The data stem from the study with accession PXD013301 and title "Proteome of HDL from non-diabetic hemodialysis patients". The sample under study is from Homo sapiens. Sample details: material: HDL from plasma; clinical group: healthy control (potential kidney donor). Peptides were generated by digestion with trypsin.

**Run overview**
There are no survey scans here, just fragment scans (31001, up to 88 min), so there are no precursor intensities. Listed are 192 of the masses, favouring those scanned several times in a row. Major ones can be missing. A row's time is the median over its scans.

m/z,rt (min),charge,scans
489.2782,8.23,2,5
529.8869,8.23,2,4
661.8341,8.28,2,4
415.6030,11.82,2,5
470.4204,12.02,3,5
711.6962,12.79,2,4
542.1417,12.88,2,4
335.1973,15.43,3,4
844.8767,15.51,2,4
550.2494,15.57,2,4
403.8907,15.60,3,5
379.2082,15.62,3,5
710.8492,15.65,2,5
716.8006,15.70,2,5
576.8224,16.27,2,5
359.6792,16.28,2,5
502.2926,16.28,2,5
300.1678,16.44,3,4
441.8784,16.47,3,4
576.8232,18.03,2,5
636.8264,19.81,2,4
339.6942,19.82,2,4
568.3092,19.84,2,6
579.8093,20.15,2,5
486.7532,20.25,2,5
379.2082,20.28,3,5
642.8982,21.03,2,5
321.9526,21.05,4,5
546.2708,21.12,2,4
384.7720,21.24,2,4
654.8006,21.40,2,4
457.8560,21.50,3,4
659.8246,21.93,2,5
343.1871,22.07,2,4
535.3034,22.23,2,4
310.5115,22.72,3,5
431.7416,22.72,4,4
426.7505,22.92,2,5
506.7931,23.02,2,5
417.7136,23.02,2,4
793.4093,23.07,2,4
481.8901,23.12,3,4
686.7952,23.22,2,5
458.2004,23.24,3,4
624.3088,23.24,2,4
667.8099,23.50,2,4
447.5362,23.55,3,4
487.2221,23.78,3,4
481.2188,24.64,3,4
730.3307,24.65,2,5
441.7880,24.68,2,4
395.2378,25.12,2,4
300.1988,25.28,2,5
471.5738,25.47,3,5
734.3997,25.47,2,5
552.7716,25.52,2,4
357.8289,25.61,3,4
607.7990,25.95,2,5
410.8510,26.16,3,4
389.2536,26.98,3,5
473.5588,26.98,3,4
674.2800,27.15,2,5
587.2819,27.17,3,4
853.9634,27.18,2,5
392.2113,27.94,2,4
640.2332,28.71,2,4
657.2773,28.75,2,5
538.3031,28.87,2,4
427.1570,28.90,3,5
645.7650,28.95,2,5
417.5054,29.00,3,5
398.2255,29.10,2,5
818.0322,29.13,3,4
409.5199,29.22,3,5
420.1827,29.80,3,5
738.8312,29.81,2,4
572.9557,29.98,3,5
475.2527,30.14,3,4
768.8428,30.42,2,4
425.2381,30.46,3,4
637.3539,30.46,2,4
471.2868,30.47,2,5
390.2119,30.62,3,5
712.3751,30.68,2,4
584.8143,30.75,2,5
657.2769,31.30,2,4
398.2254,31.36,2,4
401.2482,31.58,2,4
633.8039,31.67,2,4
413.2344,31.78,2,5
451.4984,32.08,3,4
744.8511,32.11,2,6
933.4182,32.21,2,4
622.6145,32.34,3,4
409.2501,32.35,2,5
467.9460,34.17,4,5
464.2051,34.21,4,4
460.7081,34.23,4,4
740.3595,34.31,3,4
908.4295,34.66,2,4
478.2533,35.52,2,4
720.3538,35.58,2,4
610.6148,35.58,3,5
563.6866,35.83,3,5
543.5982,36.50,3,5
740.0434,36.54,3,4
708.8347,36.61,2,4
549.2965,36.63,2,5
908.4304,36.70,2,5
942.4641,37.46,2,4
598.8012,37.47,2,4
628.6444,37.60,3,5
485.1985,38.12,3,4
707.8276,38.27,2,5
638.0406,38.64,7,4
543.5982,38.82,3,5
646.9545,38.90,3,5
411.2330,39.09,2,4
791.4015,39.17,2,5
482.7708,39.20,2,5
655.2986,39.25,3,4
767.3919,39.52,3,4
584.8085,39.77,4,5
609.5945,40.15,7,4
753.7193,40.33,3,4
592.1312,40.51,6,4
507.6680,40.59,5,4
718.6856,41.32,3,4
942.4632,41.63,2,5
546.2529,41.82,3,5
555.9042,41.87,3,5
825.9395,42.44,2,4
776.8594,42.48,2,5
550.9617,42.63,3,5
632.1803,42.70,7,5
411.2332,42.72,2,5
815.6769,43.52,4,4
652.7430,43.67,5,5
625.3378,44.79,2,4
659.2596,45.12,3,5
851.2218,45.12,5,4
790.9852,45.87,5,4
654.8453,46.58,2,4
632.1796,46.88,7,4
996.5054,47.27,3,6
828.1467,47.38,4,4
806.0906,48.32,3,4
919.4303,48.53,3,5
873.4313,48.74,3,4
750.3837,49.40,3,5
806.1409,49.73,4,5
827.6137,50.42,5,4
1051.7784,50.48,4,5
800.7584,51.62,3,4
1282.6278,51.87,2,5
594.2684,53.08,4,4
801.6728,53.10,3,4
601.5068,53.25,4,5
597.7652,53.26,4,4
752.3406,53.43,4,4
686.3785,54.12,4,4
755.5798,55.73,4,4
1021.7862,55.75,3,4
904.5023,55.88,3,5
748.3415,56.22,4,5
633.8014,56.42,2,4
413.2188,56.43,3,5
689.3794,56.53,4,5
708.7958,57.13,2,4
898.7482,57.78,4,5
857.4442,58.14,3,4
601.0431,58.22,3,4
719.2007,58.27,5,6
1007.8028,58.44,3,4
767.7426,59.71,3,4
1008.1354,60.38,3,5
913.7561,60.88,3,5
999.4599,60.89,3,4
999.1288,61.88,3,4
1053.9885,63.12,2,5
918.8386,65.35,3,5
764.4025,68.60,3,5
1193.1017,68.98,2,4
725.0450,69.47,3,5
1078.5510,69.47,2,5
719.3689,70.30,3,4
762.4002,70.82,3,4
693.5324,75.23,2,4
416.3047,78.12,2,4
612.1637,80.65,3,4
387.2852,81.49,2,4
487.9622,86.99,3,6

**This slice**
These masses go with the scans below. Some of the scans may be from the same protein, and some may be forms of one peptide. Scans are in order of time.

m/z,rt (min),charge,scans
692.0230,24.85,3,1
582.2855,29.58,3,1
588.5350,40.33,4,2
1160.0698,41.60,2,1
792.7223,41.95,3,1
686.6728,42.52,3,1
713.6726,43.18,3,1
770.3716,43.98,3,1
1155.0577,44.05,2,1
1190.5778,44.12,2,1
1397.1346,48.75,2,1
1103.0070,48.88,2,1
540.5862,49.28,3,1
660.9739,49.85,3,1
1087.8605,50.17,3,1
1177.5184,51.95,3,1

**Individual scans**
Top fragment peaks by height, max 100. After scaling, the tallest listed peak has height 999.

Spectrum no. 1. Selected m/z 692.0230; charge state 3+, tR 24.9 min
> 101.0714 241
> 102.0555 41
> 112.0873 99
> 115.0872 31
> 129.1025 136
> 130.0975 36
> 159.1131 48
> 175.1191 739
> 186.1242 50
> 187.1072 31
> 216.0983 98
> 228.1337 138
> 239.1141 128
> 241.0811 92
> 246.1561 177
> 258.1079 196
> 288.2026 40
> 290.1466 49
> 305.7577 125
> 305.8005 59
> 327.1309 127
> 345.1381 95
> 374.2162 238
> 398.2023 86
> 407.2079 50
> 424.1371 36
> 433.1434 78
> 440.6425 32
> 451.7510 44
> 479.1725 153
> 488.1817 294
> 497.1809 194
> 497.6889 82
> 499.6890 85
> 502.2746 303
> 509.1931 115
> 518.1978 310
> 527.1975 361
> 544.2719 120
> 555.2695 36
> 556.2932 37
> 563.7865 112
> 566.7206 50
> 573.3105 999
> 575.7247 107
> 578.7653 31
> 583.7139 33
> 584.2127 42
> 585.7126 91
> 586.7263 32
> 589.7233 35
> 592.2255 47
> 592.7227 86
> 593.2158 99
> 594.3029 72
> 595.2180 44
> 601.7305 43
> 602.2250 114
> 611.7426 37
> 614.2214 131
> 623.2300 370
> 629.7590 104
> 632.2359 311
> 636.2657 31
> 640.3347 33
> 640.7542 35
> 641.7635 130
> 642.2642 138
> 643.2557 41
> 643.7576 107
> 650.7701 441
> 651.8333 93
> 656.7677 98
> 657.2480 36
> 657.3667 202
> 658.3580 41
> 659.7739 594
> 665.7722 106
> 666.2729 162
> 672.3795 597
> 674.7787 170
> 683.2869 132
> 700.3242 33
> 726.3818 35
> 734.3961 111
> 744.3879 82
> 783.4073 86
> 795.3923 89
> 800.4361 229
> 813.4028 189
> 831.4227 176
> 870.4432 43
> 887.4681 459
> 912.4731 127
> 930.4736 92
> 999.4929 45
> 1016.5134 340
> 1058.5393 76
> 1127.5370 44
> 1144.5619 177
ID: TAK[Carbamidomethyl]DALSSVQESQVAQQAR (confidence 30%); alternatively TAKD[Carbamidomethyl]ALSSVQESQVAQQAR (confidence 15%); alternatively [Carbamidomethyl]-TAKDALSSVQESQVAQQAR (confidence 10%)
Source protein: Apolipoprotein C-III (APOC3, P02656), if the peptide is right
Ion assignments under the best match: 101.0714 Imm-Q, 102.0555 Imm-E, 112.0873 Imm-R-NH3, 159.1131 int(SV-CO), 175.1191 y1, 187.1072 int(SV), 216.0983 int(SQ), 228.1337 int(VQ), 246.1561 y2, 258.1079 int(QE), 327.1309 int(QES-H2O), 345.1381 int(QES), 374.2162 y3, 407.2079 b8-H2O 2+, 502.2746 y4, 544.2719 b5, 563.7865 y10-H2O 2+, 573.3105 y5, 594.3029 b11 2+, 640.3347 b6-NH3, 672.3795 y6, 726.3818 b7-H2O, 744.3879 b7, 783.4073 y7-NH3, 800.4361 y7, 813.4028 b8-H2O, 831.4227 b8, 870.4432 y8-NH3, 887.4681 y8, 912.4731 b9-H2O, 999.4929 y9-NH3, 1016.5134 y9, 1058.5393 b10, 1127.5370 y10-NH3, 1144.5619 y10

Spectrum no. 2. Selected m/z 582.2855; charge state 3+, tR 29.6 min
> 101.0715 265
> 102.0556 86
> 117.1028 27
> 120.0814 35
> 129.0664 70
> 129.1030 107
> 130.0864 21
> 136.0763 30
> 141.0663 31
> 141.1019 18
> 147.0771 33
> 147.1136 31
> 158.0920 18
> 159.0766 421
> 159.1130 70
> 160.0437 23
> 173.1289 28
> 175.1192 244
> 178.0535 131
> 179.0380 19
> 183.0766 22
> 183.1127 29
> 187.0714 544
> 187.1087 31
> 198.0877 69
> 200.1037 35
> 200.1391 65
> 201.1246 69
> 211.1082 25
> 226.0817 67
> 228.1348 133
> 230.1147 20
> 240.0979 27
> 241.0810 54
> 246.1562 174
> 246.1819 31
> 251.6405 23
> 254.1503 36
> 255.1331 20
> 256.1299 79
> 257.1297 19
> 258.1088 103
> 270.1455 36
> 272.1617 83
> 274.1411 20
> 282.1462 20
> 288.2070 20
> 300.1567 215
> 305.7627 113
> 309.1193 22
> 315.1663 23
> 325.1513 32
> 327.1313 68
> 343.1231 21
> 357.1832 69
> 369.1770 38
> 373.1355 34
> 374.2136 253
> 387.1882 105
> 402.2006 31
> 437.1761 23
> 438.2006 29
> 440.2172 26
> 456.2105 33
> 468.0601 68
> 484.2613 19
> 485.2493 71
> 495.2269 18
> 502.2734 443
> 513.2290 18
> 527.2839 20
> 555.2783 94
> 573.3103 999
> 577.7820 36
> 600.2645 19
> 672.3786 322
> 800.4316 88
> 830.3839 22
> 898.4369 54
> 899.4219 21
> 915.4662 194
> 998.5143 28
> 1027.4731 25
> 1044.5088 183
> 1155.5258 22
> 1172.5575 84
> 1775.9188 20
ID: DALSSVQES[Formyl]QVAQQAR (confidence 90%)
Source protein: Apolipoprotein C-III (APOC3, P02656)
Ion assignments: 101.0715 Imm-Q, 102.0556 Imm-E, 158.0920 y1-NH3, 159.0766 a2, 159.1130 int(SV-CO), 173.1289 int(LS-CO), 175.1192 y1, 183.1127 int(LS-H2O), 187.0714 b2, 187.1087 int(SV), 200.1037 int(AQ), 200.1391 int(VQ-CO), 201.1246 int(LS), 228.1348 int(VQ), 230.1147 int(QE-CO), 240.0979 int(QE-H2O), 246.1562 y2, 251.6405 y4 2+, 256.1299 int(SSV-H2O), 258.1088 int(QE), 272.1617 a3, 274.1411 int(SSV), 282.1462 b3-H2O, 300.1567 b3, 315.1663 int(SVQ), 369.1770 b4-H2O, 373.1355 int(QES[Formyl]), 374.2136 y3, 387.1882 b4, 402.2006 int(SSVQ), 456.2105 b5-H2O, 484.2613 y4-H2O, 485.2493 y4-NH3, 502.2734 y4, 555.2783 b6-H2O, 573.3103 y5, 577.7820 y10-H2O 2+, 672.3786 y6, 800.4316 y7, 830.3839 b8, 898.4369 y8-NH3, 915.4662 y8, 1027.4731 y9-NH3, 1044.5088 y9, 1155.5258 b11-NH3

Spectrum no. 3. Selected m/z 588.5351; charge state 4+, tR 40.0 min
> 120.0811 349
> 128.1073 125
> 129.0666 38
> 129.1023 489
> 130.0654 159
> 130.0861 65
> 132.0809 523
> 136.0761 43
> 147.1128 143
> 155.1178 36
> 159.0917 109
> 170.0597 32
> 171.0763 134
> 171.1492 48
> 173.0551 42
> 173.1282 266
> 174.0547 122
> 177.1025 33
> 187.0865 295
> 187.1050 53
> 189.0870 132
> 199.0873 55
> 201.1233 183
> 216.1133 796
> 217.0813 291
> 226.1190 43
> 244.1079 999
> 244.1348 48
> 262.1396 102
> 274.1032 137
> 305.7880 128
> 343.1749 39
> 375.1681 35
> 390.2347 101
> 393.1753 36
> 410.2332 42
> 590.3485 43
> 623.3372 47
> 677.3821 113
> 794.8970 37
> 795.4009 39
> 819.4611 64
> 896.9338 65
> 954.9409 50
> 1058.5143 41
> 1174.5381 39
ID: GWVTDGFSSLKDYW[Dioxidation]STVKDK (confidence 85%)
Source protein: Apolipoprotein C-III (APOC3, P02656)
Ion assignments: 120.0811 Imm-F, 129.1023 y1-H2O, 130.0861 y1-NH3, 136.0761 Imm-Y, 147.1128 y1, 159.0917 Imm-W, 171.0763 int(ST-H2O), 173.0551 int(DG), 173.1282 int(VT-CO), 187.1050 y3-NH3 2+, 189.0870 int(ST), 201.1233 int(VT), 216.1133 a2, 217.0813 int(TD), 244.1079 b2, 262.1396 y2, 274.1032 int(TDG), 343.1749 b3, 390.2347 y3, 590.3485 y5, 677.3821 y6, 794.8970 y13 2+, 795.4009 y13 2+ M+1, 896.9338 y15 2+, 1058.5143 y8

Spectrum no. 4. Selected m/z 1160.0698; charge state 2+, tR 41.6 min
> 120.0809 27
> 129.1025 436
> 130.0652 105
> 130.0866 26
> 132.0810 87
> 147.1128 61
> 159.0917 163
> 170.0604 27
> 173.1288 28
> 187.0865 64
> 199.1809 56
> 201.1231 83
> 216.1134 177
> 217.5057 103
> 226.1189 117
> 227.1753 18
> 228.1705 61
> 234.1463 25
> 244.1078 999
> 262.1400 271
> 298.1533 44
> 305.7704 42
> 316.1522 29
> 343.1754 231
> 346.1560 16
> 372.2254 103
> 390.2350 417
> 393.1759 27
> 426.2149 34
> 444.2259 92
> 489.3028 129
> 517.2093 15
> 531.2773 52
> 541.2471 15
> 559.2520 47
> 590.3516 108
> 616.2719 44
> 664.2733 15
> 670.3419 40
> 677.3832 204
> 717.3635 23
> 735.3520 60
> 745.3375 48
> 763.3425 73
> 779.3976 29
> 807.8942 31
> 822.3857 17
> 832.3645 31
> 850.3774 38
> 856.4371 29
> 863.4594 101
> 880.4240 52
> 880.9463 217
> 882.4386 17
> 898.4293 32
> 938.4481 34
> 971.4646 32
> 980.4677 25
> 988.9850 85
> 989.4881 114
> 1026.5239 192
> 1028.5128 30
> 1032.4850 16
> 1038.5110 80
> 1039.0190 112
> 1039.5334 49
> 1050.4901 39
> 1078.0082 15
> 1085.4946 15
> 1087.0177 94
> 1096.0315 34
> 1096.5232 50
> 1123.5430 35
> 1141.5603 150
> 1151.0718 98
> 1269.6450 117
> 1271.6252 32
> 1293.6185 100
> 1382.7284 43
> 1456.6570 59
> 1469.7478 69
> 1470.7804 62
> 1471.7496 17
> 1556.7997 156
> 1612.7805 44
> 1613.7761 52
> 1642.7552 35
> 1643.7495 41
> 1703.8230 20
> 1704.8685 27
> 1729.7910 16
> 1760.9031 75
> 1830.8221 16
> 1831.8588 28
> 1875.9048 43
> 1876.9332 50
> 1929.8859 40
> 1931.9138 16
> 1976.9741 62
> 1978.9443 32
Against scan 3, this peptide measures about 31.99 Da lighter. Recurring here: that scan's b2, b3, y1, y2, y3, y5 and y6. Moved by the same mass, divided by the ion's charge: scan 3's y8 to 1026.5239, y15 2+ to 880.9463.
ID: GWVTDGFSSLKDYWSTVKDK (confidence 99%)
Source protein: Apolipoprotein C-III (APOC3, P02656)
Ion assignments: 120.0809 Imm-F, 129.1025 y1-H2O, 130.0866 y1-NH3, 147.1128 y1, 159.0917 Imm-W, 173.1288 int(VT-CO), 201.1231 int(VT), 216.1134 a2, 228.1705 int(VK), 244.1078 b2, 262.1400 y2, 316.1522 int(VTD), 343.1754 b3, 372.2254 y3-H2O, 390.2350 y3, 426.2149 b4-H2O, 444.2259 b4, 489.3028 y4, 541.2471 b5-H2O, 559.2520 b5, 590.3516 y5, 616.2719 b6, 677.3832 y6, 745.3375 b7-H2O, 763.3425 b7, 832.3645 b8-H2O, 850.3774 b8, 863.4594 y7, 880.9463 y15 2+, 938.4481 y16 2+, 980.4677 y17-NH3 2+, 988.9850 y17 2+, 989.4881 y17 2+ M+1, 1026.5239 y8, 1032.4850 b10-H2O, 1038.5110 y18 2+, 1039.0190 y18 2+ M+1, 1050.4901 b10, 1078.0082 b19-H2O 2+, 1087.0177 b19 2+, 1123.5430 y9-H2O, 1141.5603 y9, 1151.0718 precursor-H2O 2+, 1269.6450 y10, 1293.6185 b12, 1382.7284 y11, 1456.6570 b13, 1469.7478 y12, 1556.7997 y13, 1642.7552 b14, 1643.7495 b14 M+1, 1729.7910 b15, 1760.9031 y15, 1830.8221 b16, 1875.9048 y16, 1929.8859 b17, 1976.9741 y17

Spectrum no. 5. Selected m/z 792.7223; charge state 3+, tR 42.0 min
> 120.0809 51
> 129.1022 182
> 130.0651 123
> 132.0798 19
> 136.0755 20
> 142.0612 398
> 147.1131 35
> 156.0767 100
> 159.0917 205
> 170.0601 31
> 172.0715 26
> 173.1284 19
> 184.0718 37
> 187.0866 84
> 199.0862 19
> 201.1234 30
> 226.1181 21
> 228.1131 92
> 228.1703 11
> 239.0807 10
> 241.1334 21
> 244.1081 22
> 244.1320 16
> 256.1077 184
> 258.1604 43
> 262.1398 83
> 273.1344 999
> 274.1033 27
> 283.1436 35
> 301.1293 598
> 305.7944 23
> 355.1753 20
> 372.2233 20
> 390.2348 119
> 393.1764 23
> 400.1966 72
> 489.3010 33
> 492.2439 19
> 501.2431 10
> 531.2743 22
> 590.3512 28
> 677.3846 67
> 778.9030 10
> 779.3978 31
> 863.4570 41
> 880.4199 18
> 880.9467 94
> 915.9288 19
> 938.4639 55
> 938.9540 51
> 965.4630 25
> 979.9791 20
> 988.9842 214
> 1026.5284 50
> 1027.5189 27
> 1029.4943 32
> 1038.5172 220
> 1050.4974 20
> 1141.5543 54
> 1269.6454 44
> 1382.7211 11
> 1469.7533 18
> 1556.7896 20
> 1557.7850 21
Against scan 4, the neutral mass is about 57.02 Da heavier. Shared peaks include that scan's y10, y11, y12, y13, y15 2+, y16 2+, y17 2+ and y18 2+. Moved by the same mass: scan 4's b2 to 301.1293, b3 to 400.1966, b4 to 501.2431.
ID: [Carbamidomethyl]-GWVTDGFSSLKDYWSTVKDK (confidence 70%)
Source protein: Apolipoprotein C-III (APOC3, P02656), if the peptide is right
Ion assignments: 120.0809 Imm-F, 129.1022 y1-H2O, 136.0755 Imm-Y, 147.1131 y1, 159.0917 Imm-W, 173.1284 int(VT-CO), 201.1234 int(VT), 228.1703 int(VK), 244.1320 y2-H2O, 262.1398 y2, 273.1344 a2, 274.1033 int(TDG), 301.1293 b2, 372.2233 y3-H2O, 390.2348 y3, 400.1966 b3, 489.3010 y4, 501.2431 b4, 590.3512 y5, 677.3846 y6, 778.9030 y13 2+, 863.4570 y7, 880.9467 y15 2+, 938.4639 y16 2+, 979.9791 y17-H2O 2+, 988.9842 y17 2+, 1026.5284 y8, 1038.5172 y18 2+, 1141.5543 y9, 1269.6454 y10, 1382.7211 y11, 1469.7533 y12, 1556.7896 y13, 1557.7850 y13 M+1

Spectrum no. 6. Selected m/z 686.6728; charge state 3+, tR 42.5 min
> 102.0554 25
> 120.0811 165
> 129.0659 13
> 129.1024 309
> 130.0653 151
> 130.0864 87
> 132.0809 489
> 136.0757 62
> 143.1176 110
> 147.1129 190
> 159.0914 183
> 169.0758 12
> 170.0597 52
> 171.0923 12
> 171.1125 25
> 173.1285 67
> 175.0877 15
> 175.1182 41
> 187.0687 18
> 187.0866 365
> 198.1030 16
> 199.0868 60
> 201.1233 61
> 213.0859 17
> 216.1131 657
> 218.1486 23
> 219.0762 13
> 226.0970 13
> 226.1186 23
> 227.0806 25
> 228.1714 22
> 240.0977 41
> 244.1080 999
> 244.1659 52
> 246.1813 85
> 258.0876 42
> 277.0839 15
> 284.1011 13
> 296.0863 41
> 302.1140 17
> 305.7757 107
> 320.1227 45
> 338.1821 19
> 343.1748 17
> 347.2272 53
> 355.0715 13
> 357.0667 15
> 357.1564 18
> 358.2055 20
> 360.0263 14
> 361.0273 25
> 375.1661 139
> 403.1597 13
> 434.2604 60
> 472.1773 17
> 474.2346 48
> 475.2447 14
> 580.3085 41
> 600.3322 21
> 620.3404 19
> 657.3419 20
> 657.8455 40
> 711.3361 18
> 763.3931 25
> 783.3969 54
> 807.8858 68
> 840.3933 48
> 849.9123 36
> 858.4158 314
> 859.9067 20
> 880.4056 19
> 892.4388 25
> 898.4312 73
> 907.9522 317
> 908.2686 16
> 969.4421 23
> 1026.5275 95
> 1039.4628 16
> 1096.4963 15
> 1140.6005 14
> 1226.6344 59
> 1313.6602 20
Compared with scan 4, this peptide measures about 261.13 Da lighter. Recurring here: scan 4's b2, b3 and y1. Moved by the same mass, divided by the ion's charge: scan 4's y16 2+ to 807.8858 (y14 2+ here), y17 2+ to 858.4158 (y15 2+ here), y18 2+ to 907.9522 (y16 2+ here).
ID: GWVTD[Dehydrated]GFSSLKDYWSTVK (confidence 75%); alternatively GWVT[Dehydrated]DGFSSLKDYWSTVK (confidence 10%)
Source protein: Apolipoprotein C-III (APOC3, P02656)
Ion assignments under the best match: 120.0811 Imm-F, 129.1024 y1-H2O, 130.0864 y1-NH3, 136.0757 Imm-Y, 147.1129 y1, 159.0914 Imm-W, 173.1285 int(VT-CO), 201.1233 int(VT), 216.1131 a2, 226.0970 b2-H2O, 228.1714 y2-H2O, 244.1080 b2, 246.1813 y2, 302.1140 int(D[Dehydrated]GF), 343.1748 b3, 347.2272 y3, 357.1564 int(WST-H2O), 375.1661 int(WST), 403.1597 int(TD[Dehydrated]GF), 434.2604 y4, 474.2346 int(WSTV), 620.3404 y5, 657.3419 y11 2+, 783.3969 y6, 807.8858 y14 2+, 849.9123 y15-NH3 2+, 858.4158 y15 2+, 898.4312 y7, 907.9522 y16 2+, 1026.5275 y8, 1226.6344 y10, 1313.6602 y11

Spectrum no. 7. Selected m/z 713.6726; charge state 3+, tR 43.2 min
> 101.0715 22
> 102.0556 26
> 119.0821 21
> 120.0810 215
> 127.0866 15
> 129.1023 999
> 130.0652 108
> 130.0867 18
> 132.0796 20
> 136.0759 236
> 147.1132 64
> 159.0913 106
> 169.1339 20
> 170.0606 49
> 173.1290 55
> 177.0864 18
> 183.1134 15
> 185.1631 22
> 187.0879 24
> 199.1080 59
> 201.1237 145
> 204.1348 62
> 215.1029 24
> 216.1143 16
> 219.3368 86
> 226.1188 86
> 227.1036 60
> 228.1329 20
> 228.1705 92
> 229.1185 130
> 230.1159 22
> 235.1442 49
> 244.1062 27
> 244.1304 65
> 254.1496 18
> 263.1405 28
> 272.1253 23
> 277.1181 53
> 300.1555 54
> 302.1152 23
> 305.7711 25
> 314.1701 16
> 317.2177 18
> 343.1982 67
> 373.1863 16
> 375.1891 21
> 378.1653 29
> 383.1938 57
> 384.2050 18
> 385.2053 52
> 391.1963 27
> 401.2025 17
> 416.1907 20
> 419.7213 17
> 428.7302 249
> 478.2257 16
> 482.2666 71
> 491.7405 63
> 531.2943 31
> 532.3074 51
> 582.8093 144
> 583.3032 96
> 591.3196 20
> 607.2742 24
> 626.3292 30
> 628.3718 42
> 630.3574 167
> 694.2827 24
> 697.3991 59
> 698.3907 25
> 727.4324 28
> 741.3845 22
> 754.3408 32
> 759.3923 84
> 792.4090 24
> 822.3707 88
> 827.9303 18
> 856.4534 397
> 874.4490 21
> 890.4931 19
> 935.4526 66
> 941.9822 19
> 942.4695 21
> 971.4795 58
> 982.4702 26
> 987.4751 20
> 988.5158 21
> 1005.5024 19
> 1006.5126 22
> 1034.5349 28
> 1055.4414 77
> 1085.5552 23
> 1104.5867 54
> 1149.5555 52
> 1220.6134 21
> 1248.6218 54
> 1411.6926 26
ID: DKFSEFWDLDPEVRPTSA (confidence 99%)
Source protein: Apolipoprotein C-III (APOC3, P02656)
Ion assignments: 102.0556 Imm-E, 120.0810 Imm-F, 159.0913 Imm-W, 177.0864 y2, 226.1188 b2-H2O, 227.1036 b2-NH3, 244.1304 b2, 373.1863 b3-H2O, 375.1891 y4, 391.1963 b3, 419.7213 y8-H2O 2+, 428.7302 y8 2+, 478.2257 b4, 531.2943 y5, 607.2742 b5, 630.3574 y6, 741.3845 y7-H2O, 754.3408 b6, 759.3923 y7, 856.4534 y8, 971.4795 y9, 1055.4414 b8

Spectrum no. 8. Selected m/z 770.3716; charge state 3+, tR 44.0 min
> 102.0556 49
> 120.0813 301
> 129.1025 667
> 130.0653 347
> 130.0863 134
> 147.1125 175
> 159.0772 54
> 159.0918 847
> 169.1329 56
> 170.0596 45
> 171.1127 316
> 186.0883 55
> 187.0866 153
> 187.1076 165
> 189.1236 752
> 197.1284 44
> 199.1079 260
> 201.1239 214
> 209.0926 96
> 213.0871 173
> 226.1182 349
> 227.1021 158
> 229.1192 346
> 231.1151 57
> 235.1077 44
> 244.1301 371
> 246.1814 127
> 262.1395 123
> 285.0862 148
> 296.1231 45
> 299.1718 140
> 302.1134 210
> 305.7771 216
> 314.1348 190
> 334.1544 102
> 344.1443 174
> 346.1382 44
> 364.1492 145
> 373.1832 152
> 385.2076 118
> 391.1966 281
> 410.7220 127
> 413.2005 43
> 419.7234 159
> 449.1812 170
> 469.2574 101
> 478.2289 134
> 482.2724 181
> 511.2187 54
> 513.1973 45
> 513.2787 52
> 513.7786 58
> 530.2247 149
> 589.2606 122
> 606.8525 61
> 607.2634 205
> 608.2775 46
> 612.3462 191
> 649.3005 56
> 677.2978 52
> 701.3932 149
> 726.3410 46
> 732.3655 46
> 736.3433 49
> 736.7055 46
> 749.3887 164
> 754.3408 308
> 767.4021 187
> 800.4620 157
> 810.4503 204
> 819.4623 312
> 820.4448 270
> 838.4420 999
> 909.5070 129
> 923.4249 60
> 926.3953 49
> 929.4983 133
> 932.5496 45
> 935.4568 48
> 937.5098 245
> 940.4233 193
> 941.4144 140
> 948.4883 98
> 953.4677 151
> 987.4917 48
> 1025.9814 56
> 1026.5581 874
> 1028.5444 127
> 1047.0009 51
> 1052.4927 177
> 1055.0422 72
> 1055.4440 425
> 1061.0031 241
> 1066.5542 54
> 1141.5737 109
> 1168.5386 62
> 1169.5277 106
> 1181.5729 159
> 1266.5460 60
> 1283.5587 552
Relative to scan 7, this peptide measures about 170.10 Da heavier. Shared peaks include scan 7's b2, b3, b4, b5, b6 and b8. Shifted by that mass, divided by the ion's charge: scan 7's y5 to 701.3932 (y7 here), y6 to 800.4620 (y8 here), y7 to 929.4983 (y9 here), y8 to 1026.5581 (y10 here), y8 2+ to 513.7786 (y10 2+ here).
ID: DKFSEFWDLDPEVRPTSAVA (confidence 99%)
Source protein: Apolipoprotein C-III (APOC3, P02656)
Ion assignments: 102.0556 Imm-E, 120.0813 Imm-F, 159.0772 int(SA), 159.0918 Imm-W, 171.1127 y2-H2O, 189.1236 y2, 199.1079 int(PT), 201.1239 int(DL-CO), 213.0871 int(DP), 226.1182 b2-H2O, 227.1021 b2-NH3, 229.1192 int(DL), 235.1077 int(FS), 244.1301 b2, 302.1134 int(WD), 334.1544 int(FW), 344.1443 int(DLD), 346.1382 int(FSE-H2O), 364.1492 int(FSE), 373.1832 b3-H2O, 391.1966 b3, 449.1812 int(FWD), 478.2289 b4, 482.2724 int(PEVR), 511.2187 int(FSEF), 513.7786 y10 2+, 530.2247 int(WDLD), 589.2606 b5-H2O, 607.2634 b5, 701.3932 y7, 726.3410 a6, 754.3408 b6, 800.4620 y8, 929.4983 y9, 940.4233 b7, 1026.5581 y10, 1052.4927 b18-NH3 2+, 1055.4440 b8, 1061.0031 b18 2+, 1141.5737 y11, 1168.5386 b9, 1266.5460 b10-NH3, 1283.5587 b10

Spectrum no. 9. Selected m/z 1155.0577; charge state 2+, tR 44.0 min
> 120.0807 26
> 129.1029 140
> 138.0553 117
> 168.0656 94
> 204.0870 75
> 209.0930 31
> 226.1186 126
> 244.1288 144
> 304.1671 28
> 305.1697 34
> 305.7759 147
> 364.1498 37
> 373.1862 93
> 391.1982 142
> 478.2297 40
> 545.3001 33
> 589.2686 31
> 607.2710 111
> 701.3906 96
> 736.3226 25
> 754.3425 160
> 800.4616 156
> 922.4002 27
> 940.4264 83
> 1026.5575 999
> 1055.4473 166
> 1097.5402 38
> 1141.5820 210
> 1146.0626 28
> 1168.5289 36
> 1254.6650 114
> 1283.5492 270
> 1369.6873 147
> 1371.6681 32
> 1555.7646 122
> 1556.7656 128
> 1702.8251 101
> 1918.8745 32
Same neutral mass as scan 8, at another charge and at about the same time. Recurring here: scan 8's b7, b8, b9, b10, y7, y8, y10 and y11.
ID: DKFSEFWDLDPEVRPTSAVA (confidence 99%)
Source protein: Apolipoprotein C-III (APOC3, P02656)
Ion assignments: 120.0807 Imm-F, 226.1186 b2-H2O, 244.1288 b2, 364.1498 int(FSE), 373.1862 b3-H2O, 391.1982 b3, 478.2297 b4, 545.3001 y6, 589.2686 b5-H2O, 607.2710 b5, 701.3906 y7, 736.3226 b6-H2O, 754.3425 b6, 800.4616 y8, 922.4002 b7-H2O, 940.4264 b7, 1026.5575 y10, 1055.4473 b8, 1097.5402 y19 2+, 1141.5820 y11, 1146.0626 precursor-H2O 2+, 1168.5289 b9, 1254.6650 y12, 1283.5492 b10, 1369.6873 y13, 1555.7646 y14, 1556.7656 y14 M+1, 1702.8251 y15

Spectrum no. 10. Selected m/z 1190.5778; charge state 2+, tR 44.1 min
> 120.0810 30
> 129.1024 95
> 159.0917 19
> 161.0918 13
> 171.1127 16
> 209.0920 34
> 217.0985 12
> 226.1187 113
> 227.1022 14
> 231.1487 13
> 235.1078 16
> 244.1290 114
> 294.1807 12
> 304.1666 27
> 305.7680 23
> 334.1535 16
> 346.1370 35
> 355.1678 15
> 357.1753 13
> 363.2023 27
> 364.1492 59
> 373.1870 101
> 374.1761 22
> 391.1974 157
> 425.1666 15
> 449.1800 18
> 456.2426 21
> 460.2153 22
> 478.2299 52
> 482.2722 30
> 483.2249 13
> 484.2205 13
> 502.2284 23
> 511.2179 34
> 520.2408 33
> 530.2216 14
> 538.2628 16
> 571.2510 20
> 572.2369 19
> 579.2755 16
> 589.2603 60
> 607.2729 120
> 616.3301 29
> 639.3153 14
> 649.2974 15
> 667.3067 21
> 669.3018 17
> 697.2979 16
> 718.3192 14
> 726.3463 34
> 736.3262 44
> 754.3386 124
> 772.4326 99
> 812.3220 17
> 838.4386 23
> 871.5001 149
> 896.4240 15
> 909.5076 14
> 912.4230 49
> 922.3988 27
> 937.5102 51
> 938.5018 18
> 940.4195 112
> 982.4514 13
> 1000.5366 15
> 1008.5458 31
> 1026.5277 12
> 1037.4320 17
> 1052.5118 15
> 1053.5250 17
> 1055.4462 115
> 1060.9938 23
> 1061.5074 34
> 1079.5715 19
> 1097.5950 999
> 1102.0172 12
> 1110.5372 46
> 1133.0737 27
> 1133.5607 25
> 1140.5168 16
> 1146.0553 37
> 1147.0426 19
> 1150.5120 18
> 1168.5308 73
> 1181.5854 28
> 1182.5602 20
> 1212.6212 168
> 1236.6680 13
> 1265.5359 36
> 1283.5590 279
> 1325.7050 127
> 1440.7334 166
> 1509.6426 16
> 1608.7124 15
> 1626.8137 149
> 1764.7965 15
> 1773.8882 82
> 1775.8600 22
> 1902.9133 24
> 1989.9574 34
Compared with scan 9, the neutral mass is about 71.04 Da heavier. The peaks in common include scan 9's b3, b4, b5, b6, b7, b8, b9 and b10. Shifted by that mass: scan 9's y6 to 616.3301 (y7 here), y7 to 772.4326 (y8 here), y8 to 871.5001 (y9 here), y10 to 1097.5950 (y11 here), y11 to 1212.6212 (y12 here).
ID: DKFSEFWDLDPEVRPTSAVAA (confidence 99%)
Source protein: Apolipoprotein C-III (APOC3, P02656)
Ion assignments: 120.0810 Imm-F, 159.0917 Imm-W, 161.0918 y2, 171.1127 int(AV), 217.0985 int(FS-H2O), 226.1187 b2-H2O, 227.1022 b2-NH3, 235.1078 int(FS), 244.1290 b2, 334.1535 int(FW), 346.1370 int(FSE-H2O), 357.1753 int(PTSA), 363.2023 a3, 364.1492 int(FSE), 373.1870 b3-H2O, 391.1974 b3, 449.1800 int(FWD), 456.2426 int(PTSAV), 460.2153 b4-H2O, 478.2299 b4, 482.2722 int(PEVR), 511.2179 int(FSEF), 530.2216 int(WDLD), 579.2755 a5, 589.2603 b5-H2O, 607.2729 b5, 616.3301 y7, 726.3463 a6, 736.3262 b6-H2O, 754.3386 b6, 772.4326 y8, 871.5001 y9, 912.4230 a7, 940.4195 b7, 1000.5366 y10, 1037.4320 b8-H2O, 1055.4462 b8, 1060.9938 b18 2+, 1097.5950 y11, 1102.0172 b19-NH3 2+, 1110.5372 b19 2+, 1146.0553 b20 2+, 1150.5120 b9-H2O, 1168.5308 b9, 1212.6212 y12, 1265.5359 b10-H2O, 1283.5590 b10, 1325.7050 y13, 1440.7334 y14, 1509.6426 b12, 1608.7124 b13, 1626.8137 y15, 1773.8882 y16, 1902.9133 y17, 1989.9574 y18

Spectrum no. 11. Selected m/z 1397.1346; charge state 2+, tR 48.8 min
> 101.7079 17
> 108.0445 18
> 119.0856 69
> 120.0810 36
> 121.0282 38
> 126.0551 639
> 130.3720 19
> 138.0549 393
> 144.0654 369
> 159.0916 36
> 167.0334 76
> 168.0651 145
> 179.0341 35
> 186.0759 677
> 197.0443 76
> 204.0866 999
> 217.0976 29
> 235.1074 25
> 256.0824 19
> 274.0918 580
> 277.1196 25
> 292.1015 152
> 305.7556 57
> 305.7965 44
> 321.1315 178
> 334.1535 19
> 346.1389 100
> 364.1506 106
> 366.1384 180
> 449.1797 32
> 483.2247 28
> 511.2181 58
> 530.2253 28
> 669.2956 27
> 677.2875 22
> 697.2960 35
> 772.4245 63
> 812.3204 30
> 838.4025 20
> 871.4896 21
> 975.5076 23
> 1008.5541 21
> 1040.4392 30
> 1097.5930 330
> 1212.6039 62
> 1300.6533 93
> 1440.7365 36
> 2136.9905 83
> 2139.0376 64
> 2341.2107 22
ID: FSEFWDLDPEVRPTSAVAA + O-linked sugar of composition HexNAc1Hex1NeuAc1 (+656.228 Da) (site open) (confidence 90%)
Source protein: Apolipoprotein C-III (APOC3, P02656)
Ion assignments: 120.0810 Imm-F, 138.0549 ox HexNAc fragment, 144.0654 ox HexNAc fragment, 159.0916 Imm-W, 168.0651 ox HexNAc-2H2O, 186.0759 ox HexNAc-H2O, 204.0866 ox HexNAc, 217.0976 b2-H2O, 235.1074 b2, 274.0918 ox NeuAc-H2O, 277.1196 int(EF), 292.1015 ox NeuAc, 334.1535 int(FW), 346.1389 b3-H2O, 364.1506 b3, 366.1384 ox HexHexNAc, 449.1797 int(FWD), 483.2247 a4, 511.2181 b4, 530.2253 int(WDLD), 697.2960 b5, 772.4245 y8, 812.3204 b6, 871.4896 y9, 1040.4392 b8, 1097.5930 y11, 1212.6039 y12, 1440.7365 y14, 2136.9905 Y0

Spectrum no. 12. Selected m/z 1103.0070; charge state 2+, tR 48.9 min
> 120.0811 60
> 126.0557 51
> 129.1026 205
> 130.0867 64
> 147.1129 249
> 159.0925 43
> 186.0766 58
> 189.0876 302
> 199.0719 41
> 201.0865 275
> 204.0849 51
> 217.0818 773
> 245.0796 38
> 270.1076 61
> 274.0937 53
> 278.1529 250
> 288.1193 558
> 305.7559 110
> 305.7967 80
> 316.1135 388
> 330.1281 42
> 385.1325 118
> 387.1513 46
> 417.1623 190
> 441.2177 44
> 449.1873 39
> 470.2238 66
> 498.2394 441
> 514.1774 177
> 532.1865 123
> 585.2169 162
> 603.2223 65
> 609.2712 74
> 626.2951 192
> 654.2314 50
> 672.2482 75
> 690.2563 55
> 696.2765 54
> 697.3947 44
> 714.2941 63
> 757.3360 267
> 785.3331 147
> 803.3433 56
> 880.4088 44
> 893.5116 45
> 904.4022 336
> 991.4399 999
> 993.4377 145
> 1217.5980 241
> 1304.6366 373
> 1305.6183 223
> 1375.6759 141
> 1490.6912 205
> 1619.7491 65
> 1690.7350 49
ID: ARASEAEDASLLSFMQGYMK (confidence 90%)
Source protein: Apolipoprotein C-III (APOC3, P02656)
Ion assignments: 120.0811 Imm-F, 129.1026 y1-H2O, 130.0867 y1-NH3, 147.1129 y1, 189.0876 int(SE-CO), 199.0719 int(SE-H2O), 201.0865 int(EA), 217.0818 int(SE), 270.1076 int(ASE-H2O), 278.1529 y2, 288.1193 int(ASE), 316.1135 int(AED), 330.1281 int(EAE), 387.1513 int(AEDA), 417.1623 int(SEAE), 441.2177 y3, 498.2394 y4, 609.2712 y5-NH3, 626.2951 y5, 757.3360 y6, 904.4022 y7, 991.4399 y8, 1217.5980 y10, 1304.6366 y11, 1375.6759 y12, 1490.6912 y13, 1619.7491 y14

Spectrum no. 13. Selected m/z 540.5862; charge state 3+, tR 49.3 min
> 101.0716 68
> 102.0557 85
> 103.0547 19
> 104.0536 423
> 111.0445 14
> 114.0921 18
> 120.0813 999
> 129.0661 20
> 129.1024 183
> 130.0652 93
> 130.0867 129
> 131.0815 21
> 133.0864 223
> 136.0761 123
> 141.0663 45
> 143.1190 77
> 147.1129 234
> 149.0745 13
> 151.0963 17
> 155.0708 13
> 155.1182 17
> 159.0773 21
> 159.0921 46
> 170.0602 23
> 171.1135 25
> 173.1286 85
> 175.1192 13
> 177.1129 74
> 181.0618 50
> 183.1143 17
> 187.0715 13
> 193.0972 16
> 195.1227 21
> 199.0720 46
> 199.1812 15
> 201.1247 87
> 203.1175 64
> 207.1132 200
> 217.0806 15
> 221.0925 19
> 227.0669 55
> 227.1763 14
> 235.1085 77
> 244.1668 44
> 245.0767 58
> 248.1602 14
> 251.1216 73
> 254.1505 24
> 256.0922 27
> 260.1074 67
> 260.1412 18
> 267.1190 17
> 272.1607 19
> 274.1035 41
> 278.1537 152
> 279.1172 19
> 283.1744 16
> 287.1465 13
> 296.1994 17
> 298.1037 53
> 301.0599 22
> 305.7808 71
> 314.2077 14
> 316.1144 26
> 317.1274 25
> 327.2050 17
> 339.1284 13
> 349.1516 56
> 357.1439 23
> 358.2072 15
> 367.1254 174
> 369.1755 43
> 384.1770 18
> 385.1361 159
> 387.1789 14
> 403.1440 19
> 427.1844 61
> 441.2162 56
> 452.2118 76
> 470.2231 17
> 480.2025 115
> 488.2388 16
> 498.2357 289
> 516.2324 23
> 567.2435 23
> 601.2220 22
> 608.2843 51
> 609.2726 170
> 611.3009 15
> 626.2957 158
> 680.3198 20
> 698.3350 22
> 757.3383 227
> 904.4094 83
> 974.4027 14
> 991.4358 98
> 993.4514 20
Relative to scan 12, the neutral mass is about 585.26 Da lighter. Shared peaks include scan 12's y1, y2, y3, y4, y5, y6, y7 and y8.
ID: EDASLLSFMQGYMK (confidence 99%)
Source protein: Apolipoprotein C-III (APOC3, P02656)
Ion assignments: 101.0716 Imm-Q, 102.0557 a1, 104.0536 Imm-M, 120.0813 Imm-F, 129.1024 y1-H2O, 130.0867 y1-NH3, 131.0815 int(AS-CO), 136.0761 Imm-Y, 141.0663 int(AS-H2O), 147.1129 y1, 159.0773 int(AS), 173.1286 int(SL-CO), 183.1143 int(SL-H2O), 187.0715 int(DA), 193.0972 int(GY-CO), 199.1812 int(LL-CO), 201.1247 int(SL), 207.1132 int(SF-CO), 217.0806 a2, 221.0925 int(GY), 227.0669 b2-H2O, 227.1763 int(LL), 235.1085 int(SF), 245.0767 b2, 251.1216 int(FM-CO), 254.1505 int(ASL-H2O), 256.0922 int(DAS-H2O), 260.1074 int(MQ), 260.1412 y2-H2O, 272.1607 int(ASL), 274.1035 int(DAS), 278.1537 y2, 279.1172 int(FM), 296.1994 int(SLL-H2O), 298.1037 b3-H2O, 314.2077 int(SLL), 316.1144 b3, 317.1274 int(MQG), 349.1516 int(QGY), 385.1361 b4-H2O, 403.1440 b4, 441.2162 y3, 488.2388 a5, 498.2357 y4, 516.2324 b5, 609.2726 y5-NH3, 611.3009 b6-H2O, 626.2957 y5, 698.3350 b7-H2O, 757.3383 y6, 904.4094 y7, 974.4027 y8-NH3, 991.4358 y8

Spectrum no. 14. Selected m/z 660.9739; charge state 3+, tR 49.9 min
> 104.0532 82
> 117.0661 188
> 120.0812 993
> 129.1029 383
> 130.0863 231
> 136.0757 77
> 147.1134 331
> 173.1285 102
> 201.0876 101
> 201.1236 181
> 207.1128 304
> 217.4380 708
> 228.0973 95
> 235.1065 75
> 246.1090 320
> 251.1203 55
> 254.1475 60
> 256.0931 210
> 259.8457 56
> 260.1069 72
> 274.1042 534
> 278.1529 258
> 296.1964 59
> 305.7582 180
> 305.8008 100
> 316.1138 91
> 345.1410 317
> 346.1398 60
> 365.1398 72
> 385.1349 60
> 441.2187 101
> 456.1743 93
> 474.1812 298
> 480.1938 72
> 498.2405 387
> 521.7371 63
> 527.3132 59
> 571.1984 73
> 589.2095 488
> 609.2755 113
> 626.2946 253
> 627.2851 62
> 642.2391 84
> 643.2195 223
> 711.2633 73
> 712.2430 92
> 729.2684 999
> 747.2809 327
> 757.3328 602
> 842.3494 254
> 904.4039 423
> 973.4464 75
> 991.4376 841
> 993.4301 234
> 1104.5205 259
ID: ASEAEDASLLSFMQGYMK as its M+3 isotope (confidence 98%)
Source protein: Apolipoprotein C-III (APOC3, P02656)
Ion assignments: 104.0532 Imm-M, 120.0812 Imm-F, 129.1029 y1-H2O, 130.0863 y1-NH3, 136.0757 Imm-Y, 147.1134 y1, 256.0931 int(DAS-H2O), 274.1042 int(DAS), 278.1529 y2, 316.1138 int(AED), 441.2187 y3, 480.1938 int(MQGY), 498.2405 y4, 609.2755 y5-NH3, 626.2946 y5, 757.3328 y6, 904.4039 y7, 991.4376 y8, 1104.5205 y9

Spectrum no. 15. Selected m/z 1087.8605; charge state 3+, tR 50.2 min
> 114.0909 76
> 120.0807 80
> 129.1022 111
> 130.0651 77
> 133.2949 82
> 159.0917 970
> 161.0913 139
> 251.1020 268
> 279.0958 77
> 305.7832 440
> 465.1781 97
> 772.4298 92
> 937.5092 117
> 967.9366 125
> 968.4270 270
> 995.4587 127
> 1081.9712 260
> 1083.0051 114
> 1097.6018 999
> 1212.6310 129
ID: DYWSTVKDKFSEFWDLDPEVRPTSAVAA as its M+2 isotope (confidence 90%)
Source protein: Apolipoprotein C-III (APOC3, P02656)
Ion assignments: 120.0807 Imm-F, 159.0917 Imm-W, 161.0913 y2, 251.1020 a2, 279.0958 b2, 465.1781 b3, 772.4298 y8, 967.9366 b15 2+, 995.4587 b8, 1081.9712 b17 2+, 1097.6018 y11, 1212.6310 y12

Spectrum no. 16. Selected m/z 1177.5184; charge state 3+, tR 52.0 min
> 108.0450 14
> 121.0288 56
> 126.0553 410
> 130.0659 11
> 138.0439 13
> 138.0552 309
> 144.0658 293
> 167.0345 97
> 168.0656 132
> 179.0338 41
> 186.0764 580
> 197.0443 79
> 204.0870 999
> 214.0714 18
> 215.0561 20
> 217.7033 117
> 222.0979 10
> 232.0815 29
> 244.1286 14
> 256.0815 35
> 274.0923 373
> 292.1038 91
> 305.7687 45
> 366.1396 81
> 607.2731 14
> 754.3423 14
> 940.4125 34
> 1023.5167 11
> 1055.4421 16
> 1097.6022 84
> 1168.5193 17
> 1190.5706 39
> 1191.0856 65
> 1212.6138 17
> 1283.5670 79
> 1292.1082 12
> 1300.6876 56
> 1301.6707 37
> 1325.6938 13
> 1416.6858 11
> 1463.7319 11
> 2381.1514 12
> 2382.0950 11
ID: no reliable match

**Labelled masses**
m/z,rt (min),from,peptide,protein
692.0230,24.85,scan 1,TAK[Carbamidomethyl]DALSSVQESQVAQQAR (only a guess),"APOC3, if the peptide is right"
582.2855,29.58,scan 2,DALSSVQES[Formyl]QVAQQAR,APOC3
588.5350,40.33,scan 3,GWVTDGFSSLKDYW[Dioxidation]STVKDK,APOC3
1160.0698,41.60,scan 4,GWVTDGFSSLKDYWSTVKDK,APOC3
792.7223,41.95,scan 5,[Carbamidomethyl]-GWVTDGFSSLKDYWSTVKDK (uncertain),"APOC3, if the peptide is right"
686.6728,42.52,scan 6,GWVTD[Dehydrated]GFSSLKDYWSTVK (site uncertain),APOC3
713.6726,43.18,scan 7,DKFSEFWDLDPEVRPTSA,APOC3
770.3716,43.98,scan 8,DKFSEFWDLDPEVRPTSAVA,APOC3
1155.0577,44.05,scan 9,DKFSEFWDLDPEVRPTSAVA,APOC3
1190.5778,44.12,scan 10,DKFSEFWDLDPEVRPTSAVAA,APOC3
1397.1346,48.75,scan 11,"FSEFWDLDPEVRPTSAVAA and O-linked sugar of composition HexNAc1Hex1NeuAc1 (+656.228 Da), position not fixed by the fragments",APOC3
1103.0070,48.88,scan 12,ARASEAEDASLLSFMQGYMK,APOC3
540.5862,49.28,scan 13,EDASLLSFMQGYMK,APOC3
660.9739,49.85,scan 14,ASEAEDASLLSFMQGYMK as its M+3 isotope,APOC3
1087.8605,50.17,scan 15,DYWSTVKDKFSEFWDLDPEVRPTSAVAA as its M+2 isotope,APOC3
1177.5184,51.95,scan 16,no label,-

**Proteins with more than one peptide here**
- Scans 2, 3, 4, 6, 7, 8, 9, 10, 11, 12, 13, 14 and 15: 11 peptides of Apolipoprotein C-III (APOC3, P02656). These scans cover residues 18-37 and 45-99 of its 99 residues. Scans 1 and 5 may belong here too.